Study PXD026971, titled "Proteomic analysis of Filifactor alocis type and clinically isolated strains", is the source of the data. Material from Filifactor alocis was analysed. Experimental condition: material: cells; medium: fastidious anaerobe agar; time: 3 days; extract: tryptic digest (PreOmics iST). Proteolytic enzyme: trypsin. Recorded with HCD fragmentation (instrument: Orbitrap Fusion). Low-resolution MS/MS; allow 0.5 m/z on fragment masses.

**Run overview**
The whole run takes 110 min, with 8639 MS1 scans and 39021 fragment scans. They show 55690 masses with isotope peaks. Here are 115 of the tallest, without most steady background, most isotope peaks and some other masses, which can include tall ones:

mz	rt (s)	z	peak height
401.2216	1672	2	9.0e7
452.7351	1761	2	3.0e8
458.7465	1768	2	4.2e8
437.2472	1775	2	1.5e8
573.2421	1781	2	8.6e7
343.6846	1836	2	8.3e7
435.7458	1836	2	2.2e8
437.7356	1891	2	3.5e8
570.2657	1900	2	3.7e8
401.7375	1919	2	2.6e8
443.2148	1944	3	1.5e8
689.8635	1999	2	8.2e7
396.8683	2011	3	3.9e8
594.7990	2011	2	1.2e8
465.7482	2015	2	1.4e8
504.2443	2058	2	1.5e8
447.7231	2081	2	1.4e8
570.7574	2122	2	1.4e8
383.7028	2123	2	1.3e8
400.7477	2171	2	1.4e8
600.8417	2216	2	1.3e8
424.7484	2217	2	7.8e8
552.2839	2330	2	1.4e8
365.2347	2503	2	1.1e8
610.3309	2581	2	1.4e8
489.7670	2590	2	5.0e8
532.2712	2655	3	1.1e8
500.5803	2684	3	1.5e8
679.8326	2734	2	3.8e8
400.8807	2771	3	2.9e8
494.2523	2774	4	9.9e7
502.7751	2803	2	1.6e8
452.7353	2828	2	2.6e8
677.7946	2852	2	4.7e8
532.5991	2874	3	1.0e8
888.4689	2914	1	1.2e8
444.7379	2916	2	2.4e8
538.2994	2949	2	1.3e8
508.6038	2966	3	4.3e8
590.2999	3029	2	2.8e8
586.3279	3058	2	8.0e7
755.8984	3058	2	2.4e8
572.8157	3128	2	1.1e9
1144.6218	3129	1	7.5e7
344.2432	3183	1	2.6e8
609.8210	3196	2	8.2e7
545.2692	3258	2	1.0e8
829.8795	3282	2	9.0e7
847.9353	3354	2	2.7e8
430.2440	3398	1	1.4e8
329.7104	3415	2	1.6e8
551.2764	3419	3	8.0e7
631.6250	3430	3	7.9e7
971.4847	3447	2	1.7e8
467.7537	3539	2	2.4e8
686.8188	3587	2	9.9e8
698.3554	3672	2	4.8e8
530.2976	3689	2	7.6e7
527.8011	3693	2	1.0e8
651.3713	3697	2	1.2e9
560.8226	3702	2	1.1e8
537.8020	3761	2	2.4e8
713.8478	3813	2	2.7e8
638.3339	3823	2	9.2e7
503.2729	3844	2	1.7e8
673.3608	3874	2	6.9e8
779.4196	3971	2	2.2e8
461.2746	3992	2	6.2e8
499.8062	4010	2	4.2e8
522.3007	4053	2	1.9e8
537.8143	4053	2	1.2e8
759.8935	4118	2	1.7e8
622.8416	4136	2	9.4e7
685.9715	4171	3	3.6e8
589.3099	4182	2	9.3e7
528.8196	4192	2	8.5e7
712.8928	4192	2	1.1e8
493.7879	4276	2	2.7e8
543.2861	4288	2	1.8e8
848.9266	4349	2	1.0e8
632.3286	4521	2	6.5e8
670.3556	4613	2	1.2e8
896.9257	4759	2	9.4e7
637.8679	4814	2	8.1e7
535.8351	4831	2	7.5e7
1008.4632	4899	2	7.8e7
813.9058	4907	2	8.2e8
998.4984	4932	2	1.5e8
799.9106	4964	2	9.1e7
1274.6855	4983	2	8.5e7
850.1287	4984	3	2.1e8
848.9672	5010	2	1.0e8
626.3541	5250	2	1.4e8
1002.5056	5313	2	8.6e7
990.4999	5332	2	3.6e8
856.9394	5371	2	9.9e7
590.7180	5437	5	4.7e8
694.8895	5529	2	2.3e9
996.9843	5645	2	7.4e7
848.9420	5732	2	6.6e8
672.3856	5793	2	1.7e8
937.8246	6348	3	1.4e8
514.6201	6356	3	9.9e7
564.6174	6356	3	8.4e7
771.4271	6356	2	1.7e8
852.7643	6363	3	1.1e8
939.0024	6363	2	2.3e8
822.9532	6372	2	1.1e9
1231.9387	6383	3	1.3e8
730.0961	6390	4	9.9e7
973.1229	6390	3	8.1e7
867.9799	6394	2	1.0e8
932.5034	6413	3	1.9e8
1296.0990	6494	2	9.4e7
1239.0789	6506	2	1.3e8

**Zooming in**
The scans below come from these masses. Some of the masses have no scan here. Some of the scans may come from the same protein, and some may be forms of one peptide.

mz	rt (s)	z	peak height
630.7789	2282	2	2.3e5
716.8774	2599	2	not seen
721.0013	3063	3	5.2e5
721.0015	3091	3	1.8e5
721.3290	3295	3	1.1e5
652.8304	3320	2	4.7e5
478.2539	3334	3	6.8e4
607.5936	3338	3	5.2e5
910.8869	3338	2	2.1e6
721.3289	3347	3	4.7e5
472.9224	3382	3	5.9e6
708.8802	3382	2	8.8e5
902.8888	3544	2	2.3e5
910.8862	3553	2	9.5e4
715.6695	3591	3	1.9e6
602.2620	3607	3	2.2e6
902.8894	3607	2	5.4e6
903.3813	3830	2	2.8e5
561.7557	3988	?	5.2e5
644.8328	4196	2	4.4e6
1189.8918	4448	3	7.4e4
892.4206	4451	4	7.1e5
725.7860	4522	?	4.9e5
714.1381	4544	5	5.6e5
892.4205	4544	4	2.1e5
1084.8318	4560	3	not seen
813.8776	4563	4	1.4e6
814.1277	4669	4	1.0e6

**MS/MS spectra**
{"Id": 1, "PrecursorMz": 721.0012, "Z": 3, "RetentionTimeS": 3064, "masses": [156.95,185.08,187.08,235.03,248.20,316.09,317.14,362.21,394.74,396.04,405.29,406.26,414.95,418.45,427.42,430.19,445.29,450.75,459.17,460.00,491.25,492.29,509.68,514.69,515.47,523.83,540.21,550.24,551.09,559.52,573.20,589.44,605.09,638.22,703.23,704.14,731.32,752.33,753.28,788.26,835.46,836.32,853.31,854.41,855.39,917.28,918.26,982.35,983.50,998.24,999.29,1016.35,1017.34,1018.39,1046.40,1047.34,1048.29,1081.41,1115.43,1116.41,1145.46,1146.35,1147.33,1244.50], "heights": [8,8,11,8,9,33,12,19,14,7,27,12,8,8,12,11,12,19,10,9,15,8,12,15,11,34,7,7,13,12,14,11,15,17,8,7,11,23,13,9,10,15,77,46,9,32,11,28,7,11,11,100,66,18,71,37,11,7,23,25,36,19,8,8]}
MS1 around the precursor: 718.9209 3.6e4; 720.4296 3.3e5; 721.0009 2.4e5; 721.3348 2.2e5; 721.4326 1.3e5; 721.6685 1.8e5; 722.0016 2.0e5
Suggested sequence: ALRM(+15.99)ENGEEVYTNFENTK - 99%
Marked peaks:
248.20 y2+
362.21 y3+
491.25 y4+
638.22 y5+
752.33 y6+
853.31 y7+
427.42 y7++
1016.35 y8+
1115.43 y9+
1244.50 y10+
185.08 b2+
731.32 b6+
788.26 b7+
394.74 b7++
917.28 b8+
459.17 b8++
1046.40 b9+
523.83 b9++
1145.46 b10+
573.20 b10++
514.69 b9-H2O++
703.23 a6+
836.32 y7-NH3+ or b14++
753.28 y6+ isotope
854.41 y7+ isotope
918.26 b8+ isotope
1017.34 y8+ isotope
1047.34 b9+ isotope
1146.35 b10+ isotope

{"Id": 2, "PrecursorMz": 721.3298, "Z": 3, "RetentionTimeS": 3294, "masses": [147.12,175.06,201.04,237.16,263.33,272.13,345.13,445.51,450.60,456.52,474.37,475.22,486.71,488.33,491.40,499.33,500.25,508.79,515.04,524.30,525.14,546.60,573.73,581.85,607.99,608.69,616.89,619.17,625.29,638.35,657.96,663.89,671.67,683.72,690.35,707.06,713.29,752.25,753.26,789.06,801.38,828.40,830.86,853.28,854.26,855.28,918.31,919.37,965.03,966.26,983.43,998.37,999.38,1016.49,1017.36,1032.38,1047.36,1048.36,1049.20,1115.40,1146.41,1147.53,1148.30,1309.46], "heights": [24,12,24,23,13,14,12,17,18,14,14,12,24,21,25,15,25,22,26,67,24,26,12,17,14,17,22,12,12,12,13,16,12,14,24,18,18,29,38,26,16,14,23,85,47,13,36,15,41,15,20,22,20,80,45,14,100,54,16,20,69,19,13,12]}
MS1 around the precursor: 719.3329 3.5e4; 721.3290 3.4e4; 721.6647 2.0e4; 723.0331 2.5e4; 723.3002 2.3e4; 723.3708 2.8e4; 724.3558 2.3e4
Compared with scan 1, this peptide measures about 0.99 Da heavier. The peaks in common include that scan's b9++, y5+, y6+, y7+, y8+ and y9+.
Suggested sequence: ALRM(+15.99)EN(+0.98)GEEVYTNFENTK - 90%
Marked peaks:
147.12 y1+
638.35 y5+
752.25 y6+
853.28 y7+
1016.49 y8+
508.79 y8++
1115.40 y9+
488.33 b4+
918.31 b8+
1047.36 b9+
524.30 b9++
1146.41 b10+
573.73 b10++
1309.46 b11+
345.13 y3-NH3+
998.37 y8-H2O+
854.26 y7+ isotope
919.37 b8+ isotope
1017.36 y8+ isotope
1048.36 b9+ isotope
1147.53 b10+ isotope

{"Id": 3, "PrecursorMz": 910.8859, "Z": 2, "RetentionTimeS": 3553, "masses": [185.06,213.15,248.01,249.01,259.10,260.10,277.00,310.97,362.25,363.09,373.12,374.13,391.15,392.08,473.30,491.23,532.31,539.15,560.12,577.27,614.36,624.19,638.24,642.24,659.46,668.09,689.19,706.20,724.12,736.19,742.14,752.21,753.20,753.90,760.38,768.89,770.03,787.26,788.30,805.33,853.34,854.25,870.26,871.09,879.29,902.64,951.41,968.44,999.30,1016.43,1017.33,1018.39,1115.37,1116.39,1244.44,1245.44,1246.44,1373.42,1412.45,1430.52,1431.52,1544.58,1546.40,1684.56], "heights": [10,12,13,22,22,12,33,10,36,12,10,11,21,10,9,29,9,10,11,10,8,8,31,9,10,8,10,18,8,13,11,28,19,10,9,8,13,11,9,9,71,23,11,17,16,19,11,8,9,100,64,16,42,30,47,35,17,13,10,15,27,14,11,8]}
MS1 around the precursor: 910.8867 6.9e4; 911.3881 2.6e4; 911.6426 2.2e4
Relative to scan 1, this peptide measures about 340.22 Da lighter. Shared peaks include scan 1's y3+, y4+, y5+, y6+, y7+, y8+, y9+ and y10+. Shifted by that mass: scan 1's b6+ to 391.15 (b3+ here), b8+ to 577.27 (b5+ here), b9+ to 706.20 (b6+ here), b10+ to 805.33 (b7+ here).
Suggested sequence: M(+15.99)ENGEEVYTNFENTK - 99%
Marked peaks:
248.01 y2+
362.25 y3+
491.23 y4+
638.24 y5+
752.21 y6+
853.34 y7+
1016.43 y8+
1115.37 y9+
1244.44 y10+
1373.42 y11+
1430.52 y12+
1544.58 y13+
277.00 b2+
391.15 b3+
577.27 b5+
706.20 b6+
805.33 b7+
968.44 b8+
999.30 y8-NH3+
259.10 b2-H2O+
373.12 b3-H2O+
374.13 b3-NH3+
560.12 b5-NH3+
689.19 b6-NH3+
787.26 b7-H2O+
951.41 b8-NH3+
249.01 a2+
1431.52 a12+
902.64 parent-NH3++
854.25 y7+ isotope
1017.33 y8+ isotope
1116.39 y9+ isotope
1245.44 y10+ isotope

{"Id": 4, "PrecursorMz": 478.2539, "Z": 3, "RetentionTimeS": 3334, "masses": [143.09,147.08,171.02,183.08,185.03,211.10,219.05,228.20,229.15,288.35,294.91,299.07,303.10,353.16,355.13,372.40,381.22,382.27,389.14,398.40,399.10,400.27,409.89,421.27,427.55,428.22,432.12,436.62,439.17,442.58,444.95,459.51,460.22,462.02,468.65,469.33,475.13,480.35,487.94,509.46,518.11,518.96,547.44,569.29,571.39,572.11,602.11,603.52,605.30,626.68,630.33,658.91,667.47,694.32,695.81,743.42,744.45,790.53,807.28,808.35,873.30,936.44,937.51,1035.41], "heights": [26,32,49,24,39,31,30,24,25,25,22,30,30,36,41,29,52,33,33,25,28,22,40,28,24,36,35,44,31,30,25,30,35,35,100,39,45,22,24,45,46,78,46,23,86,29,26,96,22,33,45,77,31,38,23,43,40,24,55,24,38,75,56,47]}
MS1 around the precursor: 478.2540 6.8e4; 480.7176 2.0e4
Suggested sequence: VQGLVEIM(+15.99)DERK - 99%
Marked peaks:
147.08 y1+
303.10 y2+
432.12 y3+
547.44 y4+
694.32 y5+
807.28 y6+
936.44 y7+
468.65 y7++
1035.41 y8+
518.11 y8++
603.52 y10++
667.47 y11++
228.20 b2+
398.40 b4+
480.35 b5-NH3+
808.35 y6+ isotope
937.51 y7+ isotope

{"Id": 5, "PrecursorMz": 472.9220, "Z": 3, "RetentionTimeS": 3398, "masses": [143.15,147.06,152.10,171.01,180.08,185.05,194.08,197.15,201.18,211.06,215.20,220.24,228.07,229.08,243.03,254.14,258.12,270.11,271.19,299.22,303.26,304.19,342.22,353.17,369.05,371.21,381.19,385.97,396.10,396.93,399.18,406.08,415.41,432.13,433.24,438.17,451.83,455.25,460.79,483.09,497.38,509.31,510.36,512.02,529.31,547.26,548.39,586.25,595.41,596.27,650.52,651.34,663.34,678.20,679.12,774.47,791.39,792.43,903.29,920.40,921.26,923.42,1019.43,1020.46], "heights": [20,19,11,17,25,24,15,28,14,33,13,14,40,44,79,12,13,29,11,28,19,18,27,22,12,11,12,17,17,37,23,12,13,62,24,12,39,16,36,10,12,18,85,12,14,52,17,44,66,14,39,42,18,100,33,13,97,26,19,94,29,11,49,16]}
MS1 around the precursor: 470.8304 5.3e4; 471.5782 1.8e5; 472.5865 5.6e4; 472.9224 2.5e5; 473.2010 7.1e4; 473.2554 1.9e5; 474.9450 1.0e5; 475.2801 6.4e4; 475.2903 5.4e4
Compared with scan 4, this peptide measures about 16.00 Da lighter. Recurring here: that scan's b2+, y1+, y2+, y3+ and y4+. Shifted by that mass, divided by the ion's charge: that scan's y5+ to 678.20, y6+ to 791.39, y7+ to 920.40, y7++ to 460.79, y8+ to 1019.43.
Suggested sequence: VQGLVEIMDERK - 99%
Marked peaks:
147.06 y1+
303.26 y2+
152.10 y2++
432.13 y3+
547.26 y4+
678.20 y5+
791.39 y6+
396.10 y6++
920.40 y7+
460.79 y7++
1019.43 y8+
510.36 y8++
595.41 y10++
228.07 b2+
497.38 b5+
211.06 b2-NH3+
381.19 b4-NH3+
433.24 y3+ isotope
548.39 y4+ isotope
679.12 y5+ isotope
792.43 y6+ isotope
921.26 y7+ isotope
1020.46 y8+ isotope

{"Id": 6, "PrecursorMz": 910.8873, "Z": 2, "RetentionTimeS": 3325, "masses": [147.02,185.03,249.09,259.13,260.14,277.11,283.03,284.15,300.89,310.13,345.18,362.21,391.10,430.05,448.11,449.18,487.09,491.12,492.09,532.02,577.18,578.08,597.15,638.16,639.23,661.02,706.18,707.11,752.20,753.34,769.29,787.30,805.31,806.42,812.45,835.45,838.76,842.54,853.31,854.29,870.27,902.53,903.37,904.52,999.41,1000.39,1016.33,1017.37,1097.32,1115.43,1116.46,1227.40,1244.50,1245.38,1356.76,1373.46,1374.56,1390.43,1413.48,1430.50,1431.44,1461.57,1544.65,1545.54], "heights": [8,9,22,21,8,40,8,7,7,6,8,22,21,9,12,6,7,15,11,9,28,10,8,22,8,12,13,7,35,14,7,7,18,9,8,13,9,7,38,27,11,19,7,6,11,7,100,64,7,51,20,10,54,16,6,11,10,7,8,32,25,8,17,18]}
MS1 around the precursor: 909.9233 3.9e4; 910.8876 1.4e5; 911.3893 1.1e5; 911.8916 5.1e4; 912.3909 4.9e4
The same precursor as scan 3, but 4 min earlier. Shared peaks include scan 3's y6+, y7+, y8+, y9+, y10+, y11+, y12+ and y13+.
Suggested sequence: M(+15.99)ENGEEVYTNFENTK - 99%
Marked peaks:
147.02 y1+
362.21 y3+
491.12 y4+
638.16 y5+
752.20 y6+
853.31 y7+
1016.33 y8+
1115.43 y9+
1244.50 y10+
1373.46 y11+
1430.50 y12+
1544.65 y13+
277.11 b2+
391.10 b3+
448.11 b4+
577.18 b5+
706.18 b6+
805.31 b7+
345.18 y3-NH3+
999.41 y8-NH3+
1097.32 y9-H2O+
1227.40 y10-NH3+
1413.48 y12-NH3+
259.13 b2-H2O+
430.05 b4-H2O+
787.30 b7-H2O+
249.09 a2+
1545.54 a13+
578.08 b5+ isotope
639.23 y5+ isotope
707.11 b6+ isotope
753.34 y6+ isotope
806.42 b7+ isotope
854.29 y7+ isotope
1000.39 y8-NH3+ isotope
1017.37 y8+ isotope
1116.46 y9+ isotope
1245.38 y10+ isotope
1374.56 y11+ isotope
1431.44 y12+ isotope

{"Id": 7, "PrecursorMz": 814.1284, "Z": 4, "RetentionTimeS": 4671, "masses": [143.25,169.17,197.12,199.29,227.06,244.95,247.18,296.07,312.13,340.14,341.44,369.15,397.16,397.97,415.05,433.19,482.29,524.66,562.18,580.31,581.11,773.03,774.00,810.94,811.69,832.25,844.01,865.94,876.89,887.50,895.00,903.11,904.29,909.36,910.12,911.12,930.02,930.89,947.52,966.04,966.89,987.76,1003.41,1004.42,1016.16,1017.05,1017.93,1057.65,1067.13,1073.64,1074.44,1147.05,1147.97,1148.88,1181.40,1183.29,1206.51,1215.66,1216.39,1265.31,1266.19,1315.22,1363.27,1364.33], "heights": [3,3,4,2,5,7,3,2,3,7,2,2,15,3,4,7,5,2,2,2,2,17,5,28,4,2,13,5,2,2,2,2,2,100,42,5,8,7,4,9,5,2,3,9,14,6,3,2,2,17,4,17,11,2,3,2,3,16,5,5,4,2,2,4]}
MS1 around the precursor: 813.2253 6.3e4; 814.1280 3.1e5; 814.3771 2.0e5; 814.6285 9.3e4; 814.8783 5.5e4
Suggested sequence: EDLGIPVVHFDGDQADERNFSTEQYNTR as its M+1 isotope - 99%
Marked peaks:
773.03 y12++
865.94 y14++
930.02 y15++
1016.16 y17++
1073.64 y18++
1147.05 y19++
1215.66 y20++
810.94 y20+++
1265.31 y21++
844.01 y21+++
876.89 y22+++
1363.27 y23++
909.36 y23+++
966.04 y25+++
244.95 b2+
415.05 b4+
227.06 b2-H2O+
340.14 b3-H2O+
397.16 b4-H2O+
397.97 b4-H2O+ isotope

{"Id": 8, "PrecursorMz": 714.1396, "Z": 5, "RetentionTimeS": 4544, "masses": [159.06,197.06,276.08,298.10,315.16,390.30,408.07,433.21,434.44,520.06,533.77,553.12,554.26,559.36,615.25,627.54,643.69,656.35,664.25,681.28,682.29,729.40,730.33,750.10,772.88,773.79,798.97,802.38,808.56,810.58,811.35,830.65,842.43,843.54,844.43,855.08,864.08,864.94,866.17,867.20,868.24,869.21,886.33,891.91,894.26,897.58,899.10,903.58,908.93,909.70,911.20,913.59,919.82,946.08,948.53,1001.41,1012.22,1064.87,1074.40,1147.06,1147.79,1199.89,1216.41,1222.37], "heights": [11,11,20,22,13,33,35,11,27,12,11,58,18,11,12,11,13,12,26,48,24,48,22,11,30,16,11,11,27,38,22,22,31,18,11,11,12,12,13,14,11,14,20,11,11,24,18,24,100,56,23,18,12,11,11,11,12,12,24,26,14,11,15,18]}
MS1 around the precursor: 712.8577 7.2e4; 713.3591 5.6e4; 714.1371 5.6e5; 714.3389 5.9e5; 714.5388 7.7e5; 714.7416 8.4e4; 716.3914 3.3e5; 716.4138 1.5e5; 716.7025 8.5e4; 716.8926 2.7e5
Suggested sequence: WKEDLGIPVVHFDGDQADERNFSTEQYNTR - 99%
Marked peaks:
276.08 y2+
390.30 y3+
553.12 y4+
681.28 y5+
810.58 y6+
911.20 y7+
772.88 y12++
1147.06 y19++
315.16 b2+
559.36 b4+
729.40 b6+
842.43 b7+
520.06 b9++
855.08 b15++
1012.22 b18++
886.33 b23+++
664.25 y5-NH3+
298.10 b2-NH3+
159.06 W immonium
554.26 y4+ isotope
682.29 y5+ isotope
730.33 b6+ isotope
843.54 b7+ isotope

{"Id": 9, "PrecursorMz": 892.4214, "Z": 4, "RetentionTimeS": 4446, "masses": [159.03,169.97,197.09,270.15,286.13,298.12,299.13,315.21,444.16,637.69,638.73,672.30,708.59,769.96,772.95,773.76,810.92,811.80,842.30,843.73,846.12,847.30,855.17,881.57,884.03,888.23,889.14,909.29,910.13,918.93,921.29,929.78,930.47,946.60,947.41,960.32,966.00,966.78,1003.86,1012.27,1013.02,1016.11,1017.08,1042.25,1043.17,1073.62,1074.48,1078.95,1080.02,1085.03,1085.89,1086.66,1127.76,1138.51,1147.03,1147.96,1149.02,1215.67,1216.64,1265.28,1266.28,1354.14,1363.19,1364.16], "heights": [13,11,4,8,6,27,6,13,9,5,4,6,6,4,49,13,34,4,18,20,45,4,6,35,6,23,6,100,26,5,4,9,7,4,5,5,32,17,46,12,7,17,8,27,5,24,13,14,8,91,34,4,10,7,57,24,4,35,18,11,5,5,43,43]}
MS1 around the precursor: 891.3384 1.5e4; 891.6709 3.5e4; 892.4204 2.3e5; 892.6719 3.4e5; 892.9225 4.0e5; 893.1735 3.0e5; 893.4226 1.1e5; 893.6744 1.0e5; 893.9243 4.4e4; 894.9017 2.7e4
Same neutral mass as scan 8, in a different charge state, but 2 min earlier. Shared peaks include scan 8's b2+, b7+, b15++, b18++, y12++ and y19++.
Suggested sequence: WKEDLGIPVVHFDGDQADERNFSTEQYNTR - 99%
Marked peaks:
708.59 y11++
772.95 y12++
929.78 y15++
1016.11 y17++
1073.62 y18++
1147.03 y19++
1215.67 y20++
810.92 y20+++
1265.28 y21++
843.73 y21+++
1363.19 y23++
909.29 y23+++
966.00 y25+++
1003.86 y26+++
1042.25 y27+++
1085.03 y28+++
1127.76 y29+++
315.21 b2+
444.16 b3+
672.30 b5+
842.30 b7+
855.17 b15++
918.93 b16++
1012.27 b18++
1354.14 y23-H2O++
298.12 b2-NH3+
846.12 b15-H2O++
888.23 parent-H2O++++
159.03 W immonium

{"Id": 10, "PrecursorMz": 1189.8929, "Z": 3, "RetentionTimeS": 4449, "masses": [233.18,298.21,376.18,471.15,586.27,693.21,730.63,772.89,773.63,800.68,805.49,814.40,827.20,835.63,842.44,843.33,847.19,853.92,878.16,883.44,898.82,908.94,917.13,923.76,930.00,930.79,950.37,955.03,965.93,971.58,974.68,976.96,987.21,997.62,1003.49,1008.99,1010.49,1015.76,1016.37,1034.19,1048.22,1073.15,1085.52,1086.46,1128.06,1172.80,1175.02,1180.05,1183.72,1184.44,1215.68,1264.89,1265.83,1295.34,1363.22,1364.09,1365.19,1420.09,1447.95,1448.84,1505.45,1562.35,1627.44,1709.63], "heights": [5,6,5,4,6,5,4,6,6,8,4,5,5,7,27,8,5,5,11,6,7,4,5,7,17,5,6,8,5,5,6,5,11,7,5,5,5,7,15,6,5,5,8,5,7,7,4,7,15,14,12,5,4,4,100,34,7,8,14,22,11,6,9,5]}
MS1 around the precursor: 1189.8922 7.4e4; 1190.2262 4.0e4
Suggested sequence: WKEDLGIPVVHFDGDQADERNFSTEQYNTR as its M+1 isotope - 90%
Marked peaks:
772.89 y12++
930.00 y15++
987.21 y16++
1016.37 y17++
1215.68 y20++
1363.22 y23++
1420.09 y24++
1447.95 y25++
965.93 y25+++
1562.35 y27++
842.44 b7+
298.21 b2-NH3+
814.40 a7+
1183.72 parent-H2O+++
843.33 b7+ isotope

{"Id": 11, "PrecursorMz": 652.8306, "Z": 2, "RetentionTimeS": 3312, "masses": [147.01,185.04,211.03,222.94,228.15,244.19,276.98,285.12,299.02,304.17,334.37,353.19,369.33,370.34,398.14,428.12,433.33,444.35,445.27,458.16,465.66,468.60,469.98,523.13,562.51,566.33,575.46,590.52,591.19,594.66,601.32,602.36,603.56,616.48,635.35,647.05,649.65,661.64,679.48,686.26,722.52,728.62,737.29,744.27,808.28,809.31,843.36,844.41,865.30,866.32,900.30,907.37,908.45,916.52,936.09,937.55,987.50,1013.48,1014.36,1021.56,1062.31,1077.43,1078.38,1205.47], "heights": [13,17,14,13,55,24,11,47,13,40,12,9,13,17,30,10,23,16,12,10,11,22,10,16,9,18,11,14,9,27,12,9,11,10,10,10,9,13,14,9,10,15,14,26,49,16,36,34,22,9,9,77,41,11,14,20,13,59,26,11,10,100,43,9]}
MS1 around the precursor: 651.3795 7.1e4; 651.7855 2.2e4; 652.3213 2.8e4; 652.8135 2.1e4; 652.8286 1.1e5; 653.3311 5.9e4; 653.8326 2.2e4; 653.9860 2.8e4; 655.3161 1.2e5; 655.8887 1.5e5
Against scan 4, the neutral mass is about 128.09 Da lighter. Recurring here: that scan's b2+ and b4+. Moved by the same mass: that scan's y3+ to 304.17 (y2+ here), y5+ to 566.33 (y4+ here), y6+ to 679.48 (y5+ here), y7+ to 808.28 (y6+ here), y8+ to 907.37 (y7+ here).
Suggested sequence: VQGLVEIM(+15.99)DER - 99%
Marked peaks:
304.17 y2+
566.33 y4+
679.48 y5+
808.28 y6+
907.37 y7+
1077.43 y9+
1205.47 y10+
228.15 b2+
285.12 b3+
398.14 b4+
211.03 b2-NH3+
809.31 y6+ isotope
908.45 y7+ isotope
1078.38 y9+ isotope

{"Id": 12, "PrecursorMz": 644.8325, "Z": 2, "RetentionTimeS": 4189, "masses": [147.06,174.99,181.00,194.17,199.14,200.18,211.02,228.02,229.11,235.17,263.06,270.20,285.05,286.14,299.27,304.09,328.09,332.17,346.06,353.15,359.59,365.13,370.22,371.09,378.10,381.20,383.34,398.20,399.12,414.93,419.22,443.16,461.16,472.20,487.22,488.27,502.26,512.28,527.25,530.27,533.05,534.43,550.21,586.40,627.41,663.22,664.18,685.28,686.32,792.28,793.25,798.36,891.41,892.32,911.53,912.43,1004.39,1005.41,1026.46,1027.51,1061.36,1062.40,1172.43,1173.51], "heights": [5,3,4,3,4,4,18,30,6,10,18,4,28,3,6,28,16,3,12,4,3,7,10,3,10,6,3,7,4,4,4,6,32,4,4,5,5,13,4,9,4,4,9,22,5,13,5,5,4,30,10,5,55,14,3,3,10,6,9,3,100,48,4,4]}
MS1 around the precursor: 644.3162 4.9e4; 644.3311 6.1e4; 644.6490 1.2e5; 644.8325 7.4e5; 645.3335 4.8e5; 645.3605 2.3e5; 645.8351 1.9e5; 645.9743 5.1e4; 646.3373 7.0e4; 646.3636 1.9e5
Against scan 11, the neutral mass is about 16.00 Da lighter. Shared peaks include that scan's b2+, b3+, b4+ and y2+. Shifted by that mass: scan 11's y4+ to 550.21, y5+ to 663.22, y6+ to 792.28, y7+ to 891.41, y9+ to 1061.36.
Suggested sequence: VQGLVEIMDER - 99%
Marked peaks:
174.99 y1+
304.09 y2+
419.22 y3+
550.21 y4+
663.22 y5+
332.17 y5++
792.28 y6+
891.41 y7+
1004.39 y8+
1061.36 y9+
228.02 b2+
285.05 b3+
398.20 b4+
533.05 y4-NH3+
1172.43 y10-NH3+
586.40 y10-H2O++
211.02 b2-NH3+
381.20 b4-NH3+
200.18 a2+
370.22 a4+
664.18 y5+ isotope
793.25 y6+ isotope
892.32 y7+ isotope
1005.41 y8+ isotope
1062.40 y9+ isotope

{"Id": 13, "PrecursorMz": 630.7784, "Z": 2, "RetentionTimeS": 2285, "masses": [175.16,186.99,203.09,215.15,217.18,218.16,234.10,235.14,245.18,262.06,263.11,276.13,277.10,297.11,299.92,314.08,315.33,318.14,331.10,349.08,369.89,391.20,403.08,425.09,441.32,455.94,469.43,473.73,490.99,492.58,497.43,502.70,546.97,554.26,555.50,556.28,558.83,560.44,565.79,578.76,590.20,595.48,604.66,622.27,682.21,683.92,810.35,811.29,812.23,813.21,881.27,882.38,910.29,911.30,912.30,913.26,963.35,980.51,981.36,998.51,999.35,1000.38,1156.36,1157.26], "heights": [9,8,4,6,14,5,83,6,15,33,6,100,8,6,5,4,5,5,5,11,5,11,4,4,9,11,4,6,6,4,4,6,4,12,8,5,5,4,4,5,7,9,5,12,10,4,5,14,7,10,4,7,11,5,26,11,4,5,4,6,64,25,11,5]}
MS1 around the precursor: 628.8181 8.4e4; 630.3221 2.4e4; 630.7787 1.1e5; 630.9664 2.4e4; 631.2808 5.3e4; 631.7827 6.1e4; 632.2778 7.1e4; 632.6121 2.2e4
Suggested sequence: NFSTEQYN(+0.98)TR - 98%
Marked peaks:
175.16 y1+
276.13 y2+
391.20 y3+
554.26 y4+
682.21 y5+
811.29 y6+
912.30 y7+
999.35 y8+
262.06 b2+
349.08 b3+
245.18 b2-NH3+
331.10 b3-H2O+
234.10 a2+
812.23 y6+ isotope
913.26 y7+ isotope
1000.38 y8+ isotope

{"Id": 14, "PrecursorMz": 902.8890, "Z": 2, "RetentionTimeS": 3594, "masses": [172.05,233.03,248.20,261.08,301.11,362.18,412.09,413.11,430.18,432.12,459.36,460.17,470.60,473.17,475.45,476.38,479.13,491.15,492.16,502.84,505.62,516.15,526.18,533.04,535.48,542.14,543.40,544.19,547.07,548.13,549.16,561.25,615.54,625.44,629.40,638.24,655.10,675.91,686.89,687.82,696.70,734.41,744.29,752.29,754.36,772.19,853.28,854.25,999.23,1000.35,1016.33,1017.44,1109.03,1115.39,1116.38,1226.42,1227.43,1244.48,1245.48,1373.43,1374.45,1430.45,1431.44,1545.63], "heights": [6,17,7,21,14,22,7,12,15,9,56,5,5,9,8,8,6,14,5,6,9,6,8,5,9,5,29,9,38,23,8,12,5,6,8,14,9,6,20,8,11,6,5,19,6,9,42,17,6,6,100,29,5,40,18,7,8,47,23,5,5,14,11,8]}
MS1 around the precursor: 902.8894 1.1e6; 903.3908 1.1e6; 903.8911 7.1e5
Relative to scan 3, this peptide measures about 15.99 Da lighter. Recurring here: scan 3's y5+, y6+, y7+, y8+, y9+, y10+, y11+ and y12+. Shifted by that mass: scan 3's b2+ to 261.08, b5+ to 561.25.
Suggested sequence: MENGEEVYTNFENTK - 99%
Marked peaks:
248.20 y2+
362.18 y3+
491.15 y4+
638.24 y5+
752.29 y6+
853.28 y7+
1016.33 y8+
1115.39 y9+
1244.48 y10+
1373.43 y11+
1430.45 y12+
261.08 b2+
432.12 b4+
561.25 b5+
473.17 y4-H2O+
734.41 y6-H2O+
1226.42 y10-H2O+
1227.43 y10-NH3+
772.19 b7-NH3+
233.03 a2+
533.04 a5+
492.16 y4+ isotope
854.25 y7+ isotope
1017.44 y8+ isotope
1116.38 y9+ isotope
1245.48 y10+ isotope
1374.45 y11+ isotope
1431.44 y12+ isotope

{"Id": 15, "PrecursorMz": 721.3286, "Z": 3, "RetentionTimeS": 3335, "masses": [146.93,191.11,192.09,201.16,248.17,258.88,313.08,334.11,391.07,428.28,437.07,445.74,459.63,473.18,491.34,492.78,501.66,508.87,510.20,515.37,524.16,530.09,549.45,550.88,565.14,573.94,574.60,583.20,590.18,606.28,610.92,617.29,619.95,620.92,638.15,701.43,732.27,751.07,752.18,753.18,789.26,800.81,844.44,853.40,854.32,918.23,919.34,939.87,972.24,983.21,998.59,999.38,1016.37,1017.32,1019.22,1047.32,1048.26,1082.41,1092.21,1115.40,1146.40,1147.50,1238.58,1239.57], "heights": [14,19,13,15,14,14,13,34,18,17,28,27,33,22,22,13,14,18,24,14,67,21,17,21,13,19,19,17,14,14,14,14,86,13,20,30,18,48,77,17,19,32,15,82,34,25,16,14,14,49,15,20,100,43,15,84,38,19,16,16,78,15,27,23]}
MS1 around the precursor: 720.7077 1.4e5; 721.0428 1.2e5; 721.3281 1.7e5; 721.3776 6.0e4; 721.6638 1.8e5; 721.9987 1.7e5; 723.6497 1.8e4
Same precursor as scan 2. Shared peaks include scan 2's b10++, y1+, y5+, y6+, y7+, y8+, y8++ and y9+.
Suggested sequence: ALRM(+15.99)EN(+0.98)GEEVYTNFENTK - 98%
Marked peaks:
146.93 y1+
248.17 y2+
491.34 y4+
638.15 y5+
752.18 y6+
853.40 y7+
1016.37 y8+
508.87 y8++
1115.40 y9+
617.29 b5+
732.27 b6+
789.26 b7+
918.23 b8+
459.63 b8++
1047.32 b9+
524.16 b9++
1146.40 b10+
573.94 b10++
473.18 y4-H2O+
515.37 b9-H2O++
313.08 a3+
999.38 y8-NH3+ or b17-H2O++
753.18 y6+ isotope
854.32 y7+ isotope
919.34 b8+ isotope
1017.32 y8+ isotope
1048.26 b9+ isotope
1147.50 b10+ isotope

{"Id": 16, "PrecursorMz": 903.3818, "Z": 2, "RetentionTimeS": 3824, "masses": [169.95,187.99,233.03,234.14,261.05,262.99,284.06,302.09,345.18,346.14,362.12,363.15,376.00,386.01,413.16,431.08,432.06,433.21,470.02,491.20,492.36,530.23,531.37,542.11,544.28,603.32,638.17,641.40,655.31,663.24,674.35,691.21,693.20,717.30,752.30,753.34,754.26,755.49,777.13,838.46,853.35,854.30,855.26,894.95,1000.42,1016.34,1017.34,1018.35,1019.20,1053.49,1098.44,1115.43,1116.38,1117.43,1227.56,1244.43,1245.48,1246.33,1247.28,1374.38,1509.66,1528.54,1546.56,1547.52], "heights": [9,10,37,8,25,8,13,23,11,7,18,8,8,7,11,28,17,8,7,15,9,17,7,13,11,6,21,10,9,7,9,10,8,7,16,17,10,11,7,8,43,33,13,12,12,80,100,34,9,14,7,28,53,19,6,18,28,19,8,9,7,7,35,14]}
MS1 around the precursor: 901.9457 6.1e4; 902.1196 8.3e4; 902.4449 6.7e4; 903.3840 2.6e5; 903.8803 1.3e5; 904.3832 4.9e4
Relative to scan 14, this peptide measures about 0.99 Da heavier. Recurring here: that scan's y3+, y4+, y5+, y6+, y7+, y8+, y9+ and y10+.
Suggested sequence: MEN(+0.98)GEEVYTNFENTK - 98%
Marked peaks:
362.12 y3+
491.20 y4+
638.17 y5+
752.30 y6+
853.35 y7+
1016.34 y8+
1115.43 y9+
1244.43 y10+
261.05 b2+
376.00 b3+
691.21 b6+
345.18 y3-NH3+
1098.44 y9-NH3+
1227.56 y10-NH3+
1528.54 y13-NH3+
233.03 a2+
663.24 a6+

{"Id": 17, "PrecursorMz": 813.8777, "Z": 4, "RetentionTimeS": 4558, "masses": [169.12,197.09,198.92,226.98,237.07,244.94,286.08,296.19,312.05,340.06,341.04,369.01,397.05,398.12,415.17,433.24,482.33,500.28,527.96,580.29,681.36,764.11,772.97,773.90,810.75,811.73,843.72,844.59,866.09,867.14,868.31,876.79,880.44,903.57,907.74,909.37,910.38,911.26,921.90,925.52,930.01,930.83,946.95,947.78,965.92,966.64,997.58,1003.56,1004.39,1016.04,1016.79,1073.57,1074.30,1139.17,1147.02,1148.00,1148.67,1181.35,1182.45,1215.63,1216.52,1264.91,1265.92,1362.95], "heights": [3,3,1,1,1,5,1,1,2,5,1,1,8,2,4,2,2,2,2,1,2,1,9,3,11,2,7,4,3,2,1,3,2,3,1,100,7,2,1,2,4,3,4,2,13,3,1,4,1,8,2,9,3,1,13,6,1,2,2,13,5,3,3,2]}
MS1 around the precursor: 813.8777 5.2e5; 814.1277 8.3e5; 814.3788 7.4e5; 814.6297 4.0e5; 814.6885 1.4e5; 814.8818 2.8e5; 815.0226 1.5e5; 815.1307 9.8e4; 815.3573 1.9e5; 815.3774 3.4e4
Compared with scan 9, this peptide measures about 314.17 Da lighter. The peaks in common include that scan's y18++, y19++, y20++, y20+++, y21++, y23+++, y25+++ and y26+++.
Suggested sequence: EDLGIPVVHFDGDQADERNFSTEQYNTR - 99%
Marked peaks:
772.97 y12++
866.09 y14++
930.01 y15++
1016.04 y17++
1073.57 y18++
1147.02 y19++
1215.63 y20++
810.75 y20+++
1264.91 y21++
876.79 y22+++
909.37 y23+++
946.95 y24+++
965.92 y25+++
1003.56 y26+++
244.94 b2+
415.17 b4+
340.06 b3-H2O+
397.05 b4-H2O+
398.12 b4-H2O+ isotope

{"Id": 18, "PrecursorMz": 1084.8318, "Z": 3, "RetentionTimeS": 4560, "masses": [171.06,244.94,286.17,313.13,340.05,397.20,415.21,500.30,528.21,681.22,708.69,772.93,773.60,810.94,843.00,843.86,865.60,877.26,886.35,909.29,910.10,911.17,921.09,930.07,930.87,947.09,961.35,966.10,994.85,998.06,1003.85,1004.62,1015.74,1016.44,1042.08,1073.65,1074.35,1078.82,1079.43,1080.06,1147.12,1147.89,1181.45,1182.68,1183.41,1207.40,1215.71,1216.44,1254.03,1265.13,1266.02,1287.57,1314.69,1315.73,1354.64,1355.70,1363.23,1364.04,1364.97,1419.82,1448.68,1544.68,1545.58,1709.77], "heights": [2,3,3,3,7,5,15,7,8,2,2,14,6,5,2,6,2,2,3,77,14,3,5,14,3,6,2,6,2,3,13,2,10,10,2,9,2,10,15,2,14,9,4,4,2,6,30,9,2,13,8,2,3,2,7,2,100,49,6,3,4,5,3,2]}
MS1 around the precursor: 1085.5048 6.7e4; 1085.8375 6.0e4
The same neutral mass as scan 17, in a different charge state and at about the same time. The peaks in common include scan 17's y17++, y18++, y19++, y20++, y20+++, y21++, y23+++ and y26+++.
Suggested sequence: EDLGIPVVHFDGDQADERNFSTEQYNTR - 99%
Marked peaks:
681.22 y5+
1544.68 y12+
772.93 y12++
930.07 y15++
1016.44 y17++
1073.65 y18++
1147.12 y19++
1215.71 y20++
810.94 y20+++
1265.13 y21++
843.86 y21+++
1314.69 y22++
1363.23 y23++
909.29 y23+++
1419.82 y24++
1003.85 y26+++
244.94 b2+
415.21 b4+
528.21 b5+
921.09 y15-H2O++
397.20 b4-H2O+
1078.82 parent-H2O+++
1545.58 y12+ isotope

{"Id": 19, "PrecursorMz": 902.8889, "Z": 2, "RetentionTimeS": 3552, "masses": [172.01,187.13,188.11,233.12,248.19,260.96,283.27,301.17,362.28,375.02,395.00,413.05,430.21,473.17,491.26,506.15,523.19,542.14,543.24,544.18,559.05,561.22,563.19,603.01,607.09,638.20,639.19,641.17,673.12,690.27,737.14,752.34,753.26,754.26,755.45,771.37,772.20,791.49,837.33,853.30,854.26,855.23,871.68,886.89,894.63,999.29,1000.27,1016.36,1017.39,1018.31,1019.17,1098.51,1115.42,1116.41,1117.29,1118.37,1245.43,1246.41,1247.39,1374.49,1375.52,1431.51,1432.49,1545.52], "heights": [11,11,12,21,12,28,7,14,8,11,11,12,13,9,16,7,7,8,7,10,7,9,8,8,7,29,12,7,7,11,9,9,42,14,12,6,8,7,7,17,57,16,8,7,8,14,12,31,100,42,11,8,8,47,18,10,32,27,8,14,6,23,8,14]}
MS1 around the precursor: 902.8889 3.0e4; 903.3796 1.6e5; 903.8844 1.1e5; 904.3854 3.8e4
Same precursor as scan 14. Shared peaks include scan 14's y2+, y3+, y4+, y5+, y6+, y7+, y8+ and y9+.
Suggested sequence: MENGEEVYTNFENTK - 99%
Marked peaks:
248.19 y2+
362.28 y3+
491.26 y4+
638.20 y5+
752.34 y6+
853.30 y7+
1016.36 y8+
1115.42 y9+
837.33 y14++
260.96 b2+
375.02 b3+
561.22 b5+
690.27 b6+
473.17 y4-H2O+
999.29 y8-NH3+
1098.51 y9-NH3+
544.18 b5-NH3+
673.12 b6-NH3+
772.20 b7-NH3+
233.12 a2+
639.19 y5+ isotope

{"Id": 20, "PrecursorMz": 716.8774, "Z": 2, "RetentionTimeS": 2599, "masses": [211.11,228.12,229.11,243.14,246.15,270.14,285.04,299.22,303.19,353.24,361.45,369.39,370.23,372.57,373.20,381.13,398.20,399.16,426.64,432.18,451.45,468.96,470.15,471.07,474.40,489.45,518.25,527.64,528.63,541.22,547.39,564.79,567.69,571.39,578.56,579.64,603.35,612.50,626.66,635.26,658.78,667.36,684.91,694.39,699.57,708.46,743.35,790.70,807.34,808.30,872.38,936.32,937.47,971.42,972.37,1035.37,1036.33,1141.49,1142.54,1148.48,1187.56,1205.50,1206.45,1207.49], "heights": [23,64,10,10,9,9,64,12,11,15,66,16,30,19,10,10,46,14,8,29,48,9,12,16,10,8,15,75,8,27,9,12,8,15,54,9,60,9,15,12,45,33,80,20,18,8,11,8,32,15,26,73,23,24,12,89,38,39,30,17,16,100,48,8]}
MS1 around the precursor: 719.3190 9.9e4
Same neutral mass as scan 4, at another charge, but 12 min earlier. Recurring here: scan 4's y2+, y3+, y6+, y7+, y8+, y8++, y10++ and y11++.
Suggested sequence: VQGLVEIM(+15.99)DERK - 99%
Marked peaks:
303.19 y2+
432.18 y3+
807.34 y6+
936.32 y7+
1035.37 y8+
518.25 y8++
1148.48 y9+
1205.50 y10+
603.35 y10++
667.36 y11++
228.12 b2+
285.04 b3+
398.20 b4+
1187.56 y10-H2O+
211.11 b2-NH3+
381.13 b4-NH3+
399.16 b4+ isotope
808.30 y6+ isotope
937.47 y7+ isotope
1036.33 y8+ isotope
1206.45 y10+ isotope

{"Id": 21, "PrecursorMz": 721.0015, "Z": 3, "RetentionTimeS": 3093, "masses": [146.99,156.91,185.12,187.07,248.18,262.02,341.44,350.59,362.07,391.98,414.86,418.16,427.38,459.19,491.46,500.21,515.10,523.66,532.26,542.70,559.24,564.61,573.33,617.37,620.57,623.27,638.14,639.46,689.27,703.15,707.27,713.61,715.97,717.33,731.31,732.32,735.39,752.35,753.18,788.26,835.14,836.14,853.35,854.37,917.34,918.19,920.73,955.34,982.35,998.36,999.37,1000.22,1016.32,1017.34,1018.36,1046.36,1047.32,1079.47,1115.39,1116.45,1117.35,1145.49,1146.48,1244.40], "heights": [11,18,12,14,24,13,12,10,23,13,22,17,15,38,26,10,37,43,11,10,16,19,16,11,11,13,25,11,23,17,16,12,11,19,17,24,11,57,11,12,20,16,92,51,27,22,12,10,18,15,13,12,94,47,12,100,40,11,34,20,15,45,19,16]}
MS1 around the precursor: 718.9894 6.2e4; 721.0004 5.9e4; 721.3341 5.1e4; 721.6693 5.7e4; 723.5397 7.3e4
The same precursor as scan 1 and at about the same time. Shared peaks include scan 1's y3+, y5+, y6+, y7+, y7++, y8+, y9+ and y10+.
Suggested sequence: ALRM(+15.99)ENGEEVYTNFENTK - 99%
Marked peaks:
146.99 y1+
248.18 y2+
362.07 y3+
638.14 y5+
752.35 y6+
853.35 y7+
427.38 y7++
1016.32 y8+
1115.39 y9+
1244.40 y10+
623.27 y10++
715.97 y12++
185.12 b2+
617.37 b5+
731.31 b6+
788.26 b7+
917.34 b8+
459.19 b8++
1046.36 b9+
523.66 b9++
1145.49 b10+
573.33 b10++
998.36 y8-H2O+
753.18 y6+ isotope
854.37 y7+ isotope
1017.34 y8+ isotope
1047.32 b9+ isotope
1116.45 y9+ isotope
1146.48 b10+ isotope

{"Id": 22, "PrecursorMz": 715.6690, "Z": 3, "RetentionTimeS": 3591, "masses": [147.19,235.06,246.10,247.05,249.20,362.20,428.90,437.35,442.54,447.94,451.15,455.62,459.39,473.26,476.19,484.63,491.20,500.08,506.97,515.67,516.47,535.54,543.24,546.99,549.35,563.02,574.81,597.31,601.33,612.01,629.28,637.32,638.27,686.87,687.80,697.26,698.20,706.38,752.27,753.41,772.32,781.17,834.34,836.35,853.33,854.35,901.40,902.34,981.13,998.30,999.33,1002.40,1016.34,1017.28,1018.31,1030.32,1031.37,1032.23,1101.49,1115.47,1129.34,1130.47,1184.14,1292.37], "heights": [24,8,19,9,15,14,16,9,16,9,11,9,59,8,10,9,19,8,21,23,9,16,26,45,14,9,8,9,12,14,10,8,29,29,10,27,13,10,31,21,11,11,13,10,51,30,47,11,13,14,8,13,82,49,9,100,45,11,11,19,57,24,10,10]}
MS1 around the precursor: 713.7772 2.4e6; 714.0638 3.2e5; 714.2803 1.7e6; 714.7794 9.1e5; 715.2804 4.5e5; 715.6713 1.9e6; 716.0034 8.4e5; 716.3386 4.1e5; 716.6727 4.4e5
Against scan 1, this peptide measures about 16.00 Da lighter. Shared peaks include scan 1's y3+, y4+, y5+, y6+, y7+, y8+ and y9+. Shifted by that mass, divided by the ion's charge: scan 1's b7+ to 772.32, b8+ to 901.40, b8++ to 451.15, b9+ to 1030.32, b9++ to 515.67.
Suggested sequence: ALRMENGEEVYTNFENTK - 99%
Marked peaks:
147.19 y1+
362.20 y3+
491.20 y4+
246.10 y4++
638.27 y5+
752.27 y6+
853.33 y7+
1016.34 y8+
1115.47 y9+
981.13 y16++
601.33 b5+
772.32 b7+
901.40 b8+
451.15 b8++
1030.32 b9+
515.67 b9++
1129.34 b10+
836.35 y7-NH3+
549.35 y9-H2O++
697.26 b12++ or b6-H2O+
854.35 y7+ isotope
902.34 b8+ isotope
1017.28 y8+ isotope
1031.37 b9+ isotope
1130.47 b10+ isotope

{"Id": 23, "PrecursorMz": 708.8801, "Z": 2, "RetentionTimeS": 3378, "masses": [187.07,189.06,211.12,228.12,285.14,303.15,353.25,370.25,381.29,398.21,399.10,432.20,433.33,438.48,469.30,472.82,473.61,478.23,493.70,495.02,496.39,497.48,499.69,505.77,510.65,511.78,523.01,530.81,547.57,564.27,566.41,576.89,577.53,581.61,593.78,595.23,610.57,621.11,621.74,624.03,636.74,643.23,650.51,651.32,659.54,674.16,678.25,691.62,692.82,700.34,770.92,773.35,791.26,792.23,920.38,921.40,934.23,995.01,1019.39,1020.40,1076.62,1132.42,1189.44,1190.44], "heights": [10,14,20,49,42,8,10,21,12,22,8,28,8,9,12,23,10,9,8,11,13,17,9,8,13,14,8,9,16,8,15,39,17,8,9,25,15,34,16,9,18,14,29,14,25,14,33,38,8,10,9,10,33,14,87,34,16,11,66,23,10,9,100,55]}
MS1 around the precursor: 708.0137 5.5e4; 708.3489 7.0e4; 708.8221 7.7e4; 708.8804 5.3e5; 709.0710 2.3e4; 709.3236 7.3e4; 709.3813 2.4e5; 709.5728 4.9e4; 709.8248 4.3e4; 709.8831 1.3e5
Same neutral mass as scan 5, in a different charge state and at about the same time. The peaks in common include that scan's b2+, y2+, y3+, y5+, y6+, y7+, y8+ and y10++.
Suggested sequence: VQGLVEIMDERK - 99%
Marked peaks:
303.15 y2+
432.20 y3+
678.25 y5+
791.26 y6+
920.38 y7+
1019.39 y8+
1132.42 y9+
1189.44 y10+
595.23 y10++
659.54 y11++
228.12 b2+
285.14 b3+
398.21 b4+
773.35 y6-H2O+
211.12 b2-NH3+
370.25 a4+
469.30 a5+
399.10 b4+ isotope
433.33 y3+ isotope
792.23 y6+ isotope
921.40 y7+ isotope
1020.40 y8+ isotope
1190.44 y10+ isotope

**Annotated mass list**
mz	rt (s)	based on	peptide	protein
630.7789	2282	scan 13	NFSTEQYN(+0.98)TR	fldB
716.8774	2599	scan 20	VQGLVEIM(+15.99)DERK	fldB
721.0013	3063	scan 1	ALRM(+15.99)ENGEEVYTNFENTK	fldB
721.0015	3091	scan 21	ALRM(+15.99)ENGEEVYTNFENTK	fldB
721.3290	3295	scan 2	ALRM(+15.99)EN(+0.98)GEEVYTNFENTK	fldB
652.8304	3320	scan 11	VQGLVEIM(+15.99)DER	fldB
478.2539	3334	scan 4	VQGLVEIM(+15.99)DERK	fldB
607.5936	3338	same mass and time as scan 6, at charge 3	M(+15.99)ENGEEVYTNFENTK	fldB
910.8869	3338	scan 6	M(+15.99)ENGEEVYTNFENTK	fldB
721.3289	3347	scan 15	ALRM(+15.99)EN(+0.98)GEEVYTNFENTK	fldB
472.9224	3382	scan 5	VQGLVEIMDERK	fldB
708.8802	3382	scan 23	VQGLVEIMDERK	fldB
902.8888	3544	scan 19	MENGEEVYTNFENTK	fldB
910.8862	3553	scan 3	M(+15.99)ENGEEVYTNFENTK	fldB
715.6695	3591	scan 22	ALRMENGEEVYTNFENTK	fldB
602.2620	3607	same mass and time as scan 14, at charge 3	MENGEEVYTNFENTK	fldB
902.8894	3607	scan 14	MENGEEVYTNFENTK	fldB
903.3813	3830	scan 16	MEN(+0.98)GEEVYTNFENTK	fldB
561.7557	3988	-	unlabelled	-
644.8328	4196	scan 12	VQGLVEIMDER	fldB
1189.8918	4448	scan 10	WKEDLGIPVVHFDGDQADERNFSTEQYNTR as its M+1 isotope	fldB
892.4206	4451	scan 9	WKEDLGIPVVHFDGDQADERNFSTEQYNTR	fldB
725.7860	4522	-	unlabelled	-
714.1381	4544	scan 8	WKEDLGIPVVHFDGDQADERNFSTEQYNTR	fldB
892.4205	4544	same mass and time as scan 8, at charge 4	WKEDLGIPVVHFDGDQADERNFSTEQYNTR	fldB
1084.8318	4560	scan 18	EDLGIPVVHFDGDQADERNFSTEQYNTR	fldB
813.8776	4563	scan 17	EDLGIPVVHFDGDQADERNFSTEQYNTR	fldB
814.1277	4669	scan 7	EDLGIPVVHFDGDQADERNFSTEQYNTR as its M+1 isotope	fldB

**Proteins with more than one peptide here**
- Scans 1, 2, 3, 4, 5, 6, 7, 8, 9, 10, 11, 12, 13, 14, 15, 16, 17, 18, 19, 20, 21, 22 and 23: 7 peptides of R-phenyllactate dehydratase, medium subunit (fldB, D6GTN5). These scans cover residues 373-432 of its 442 residues.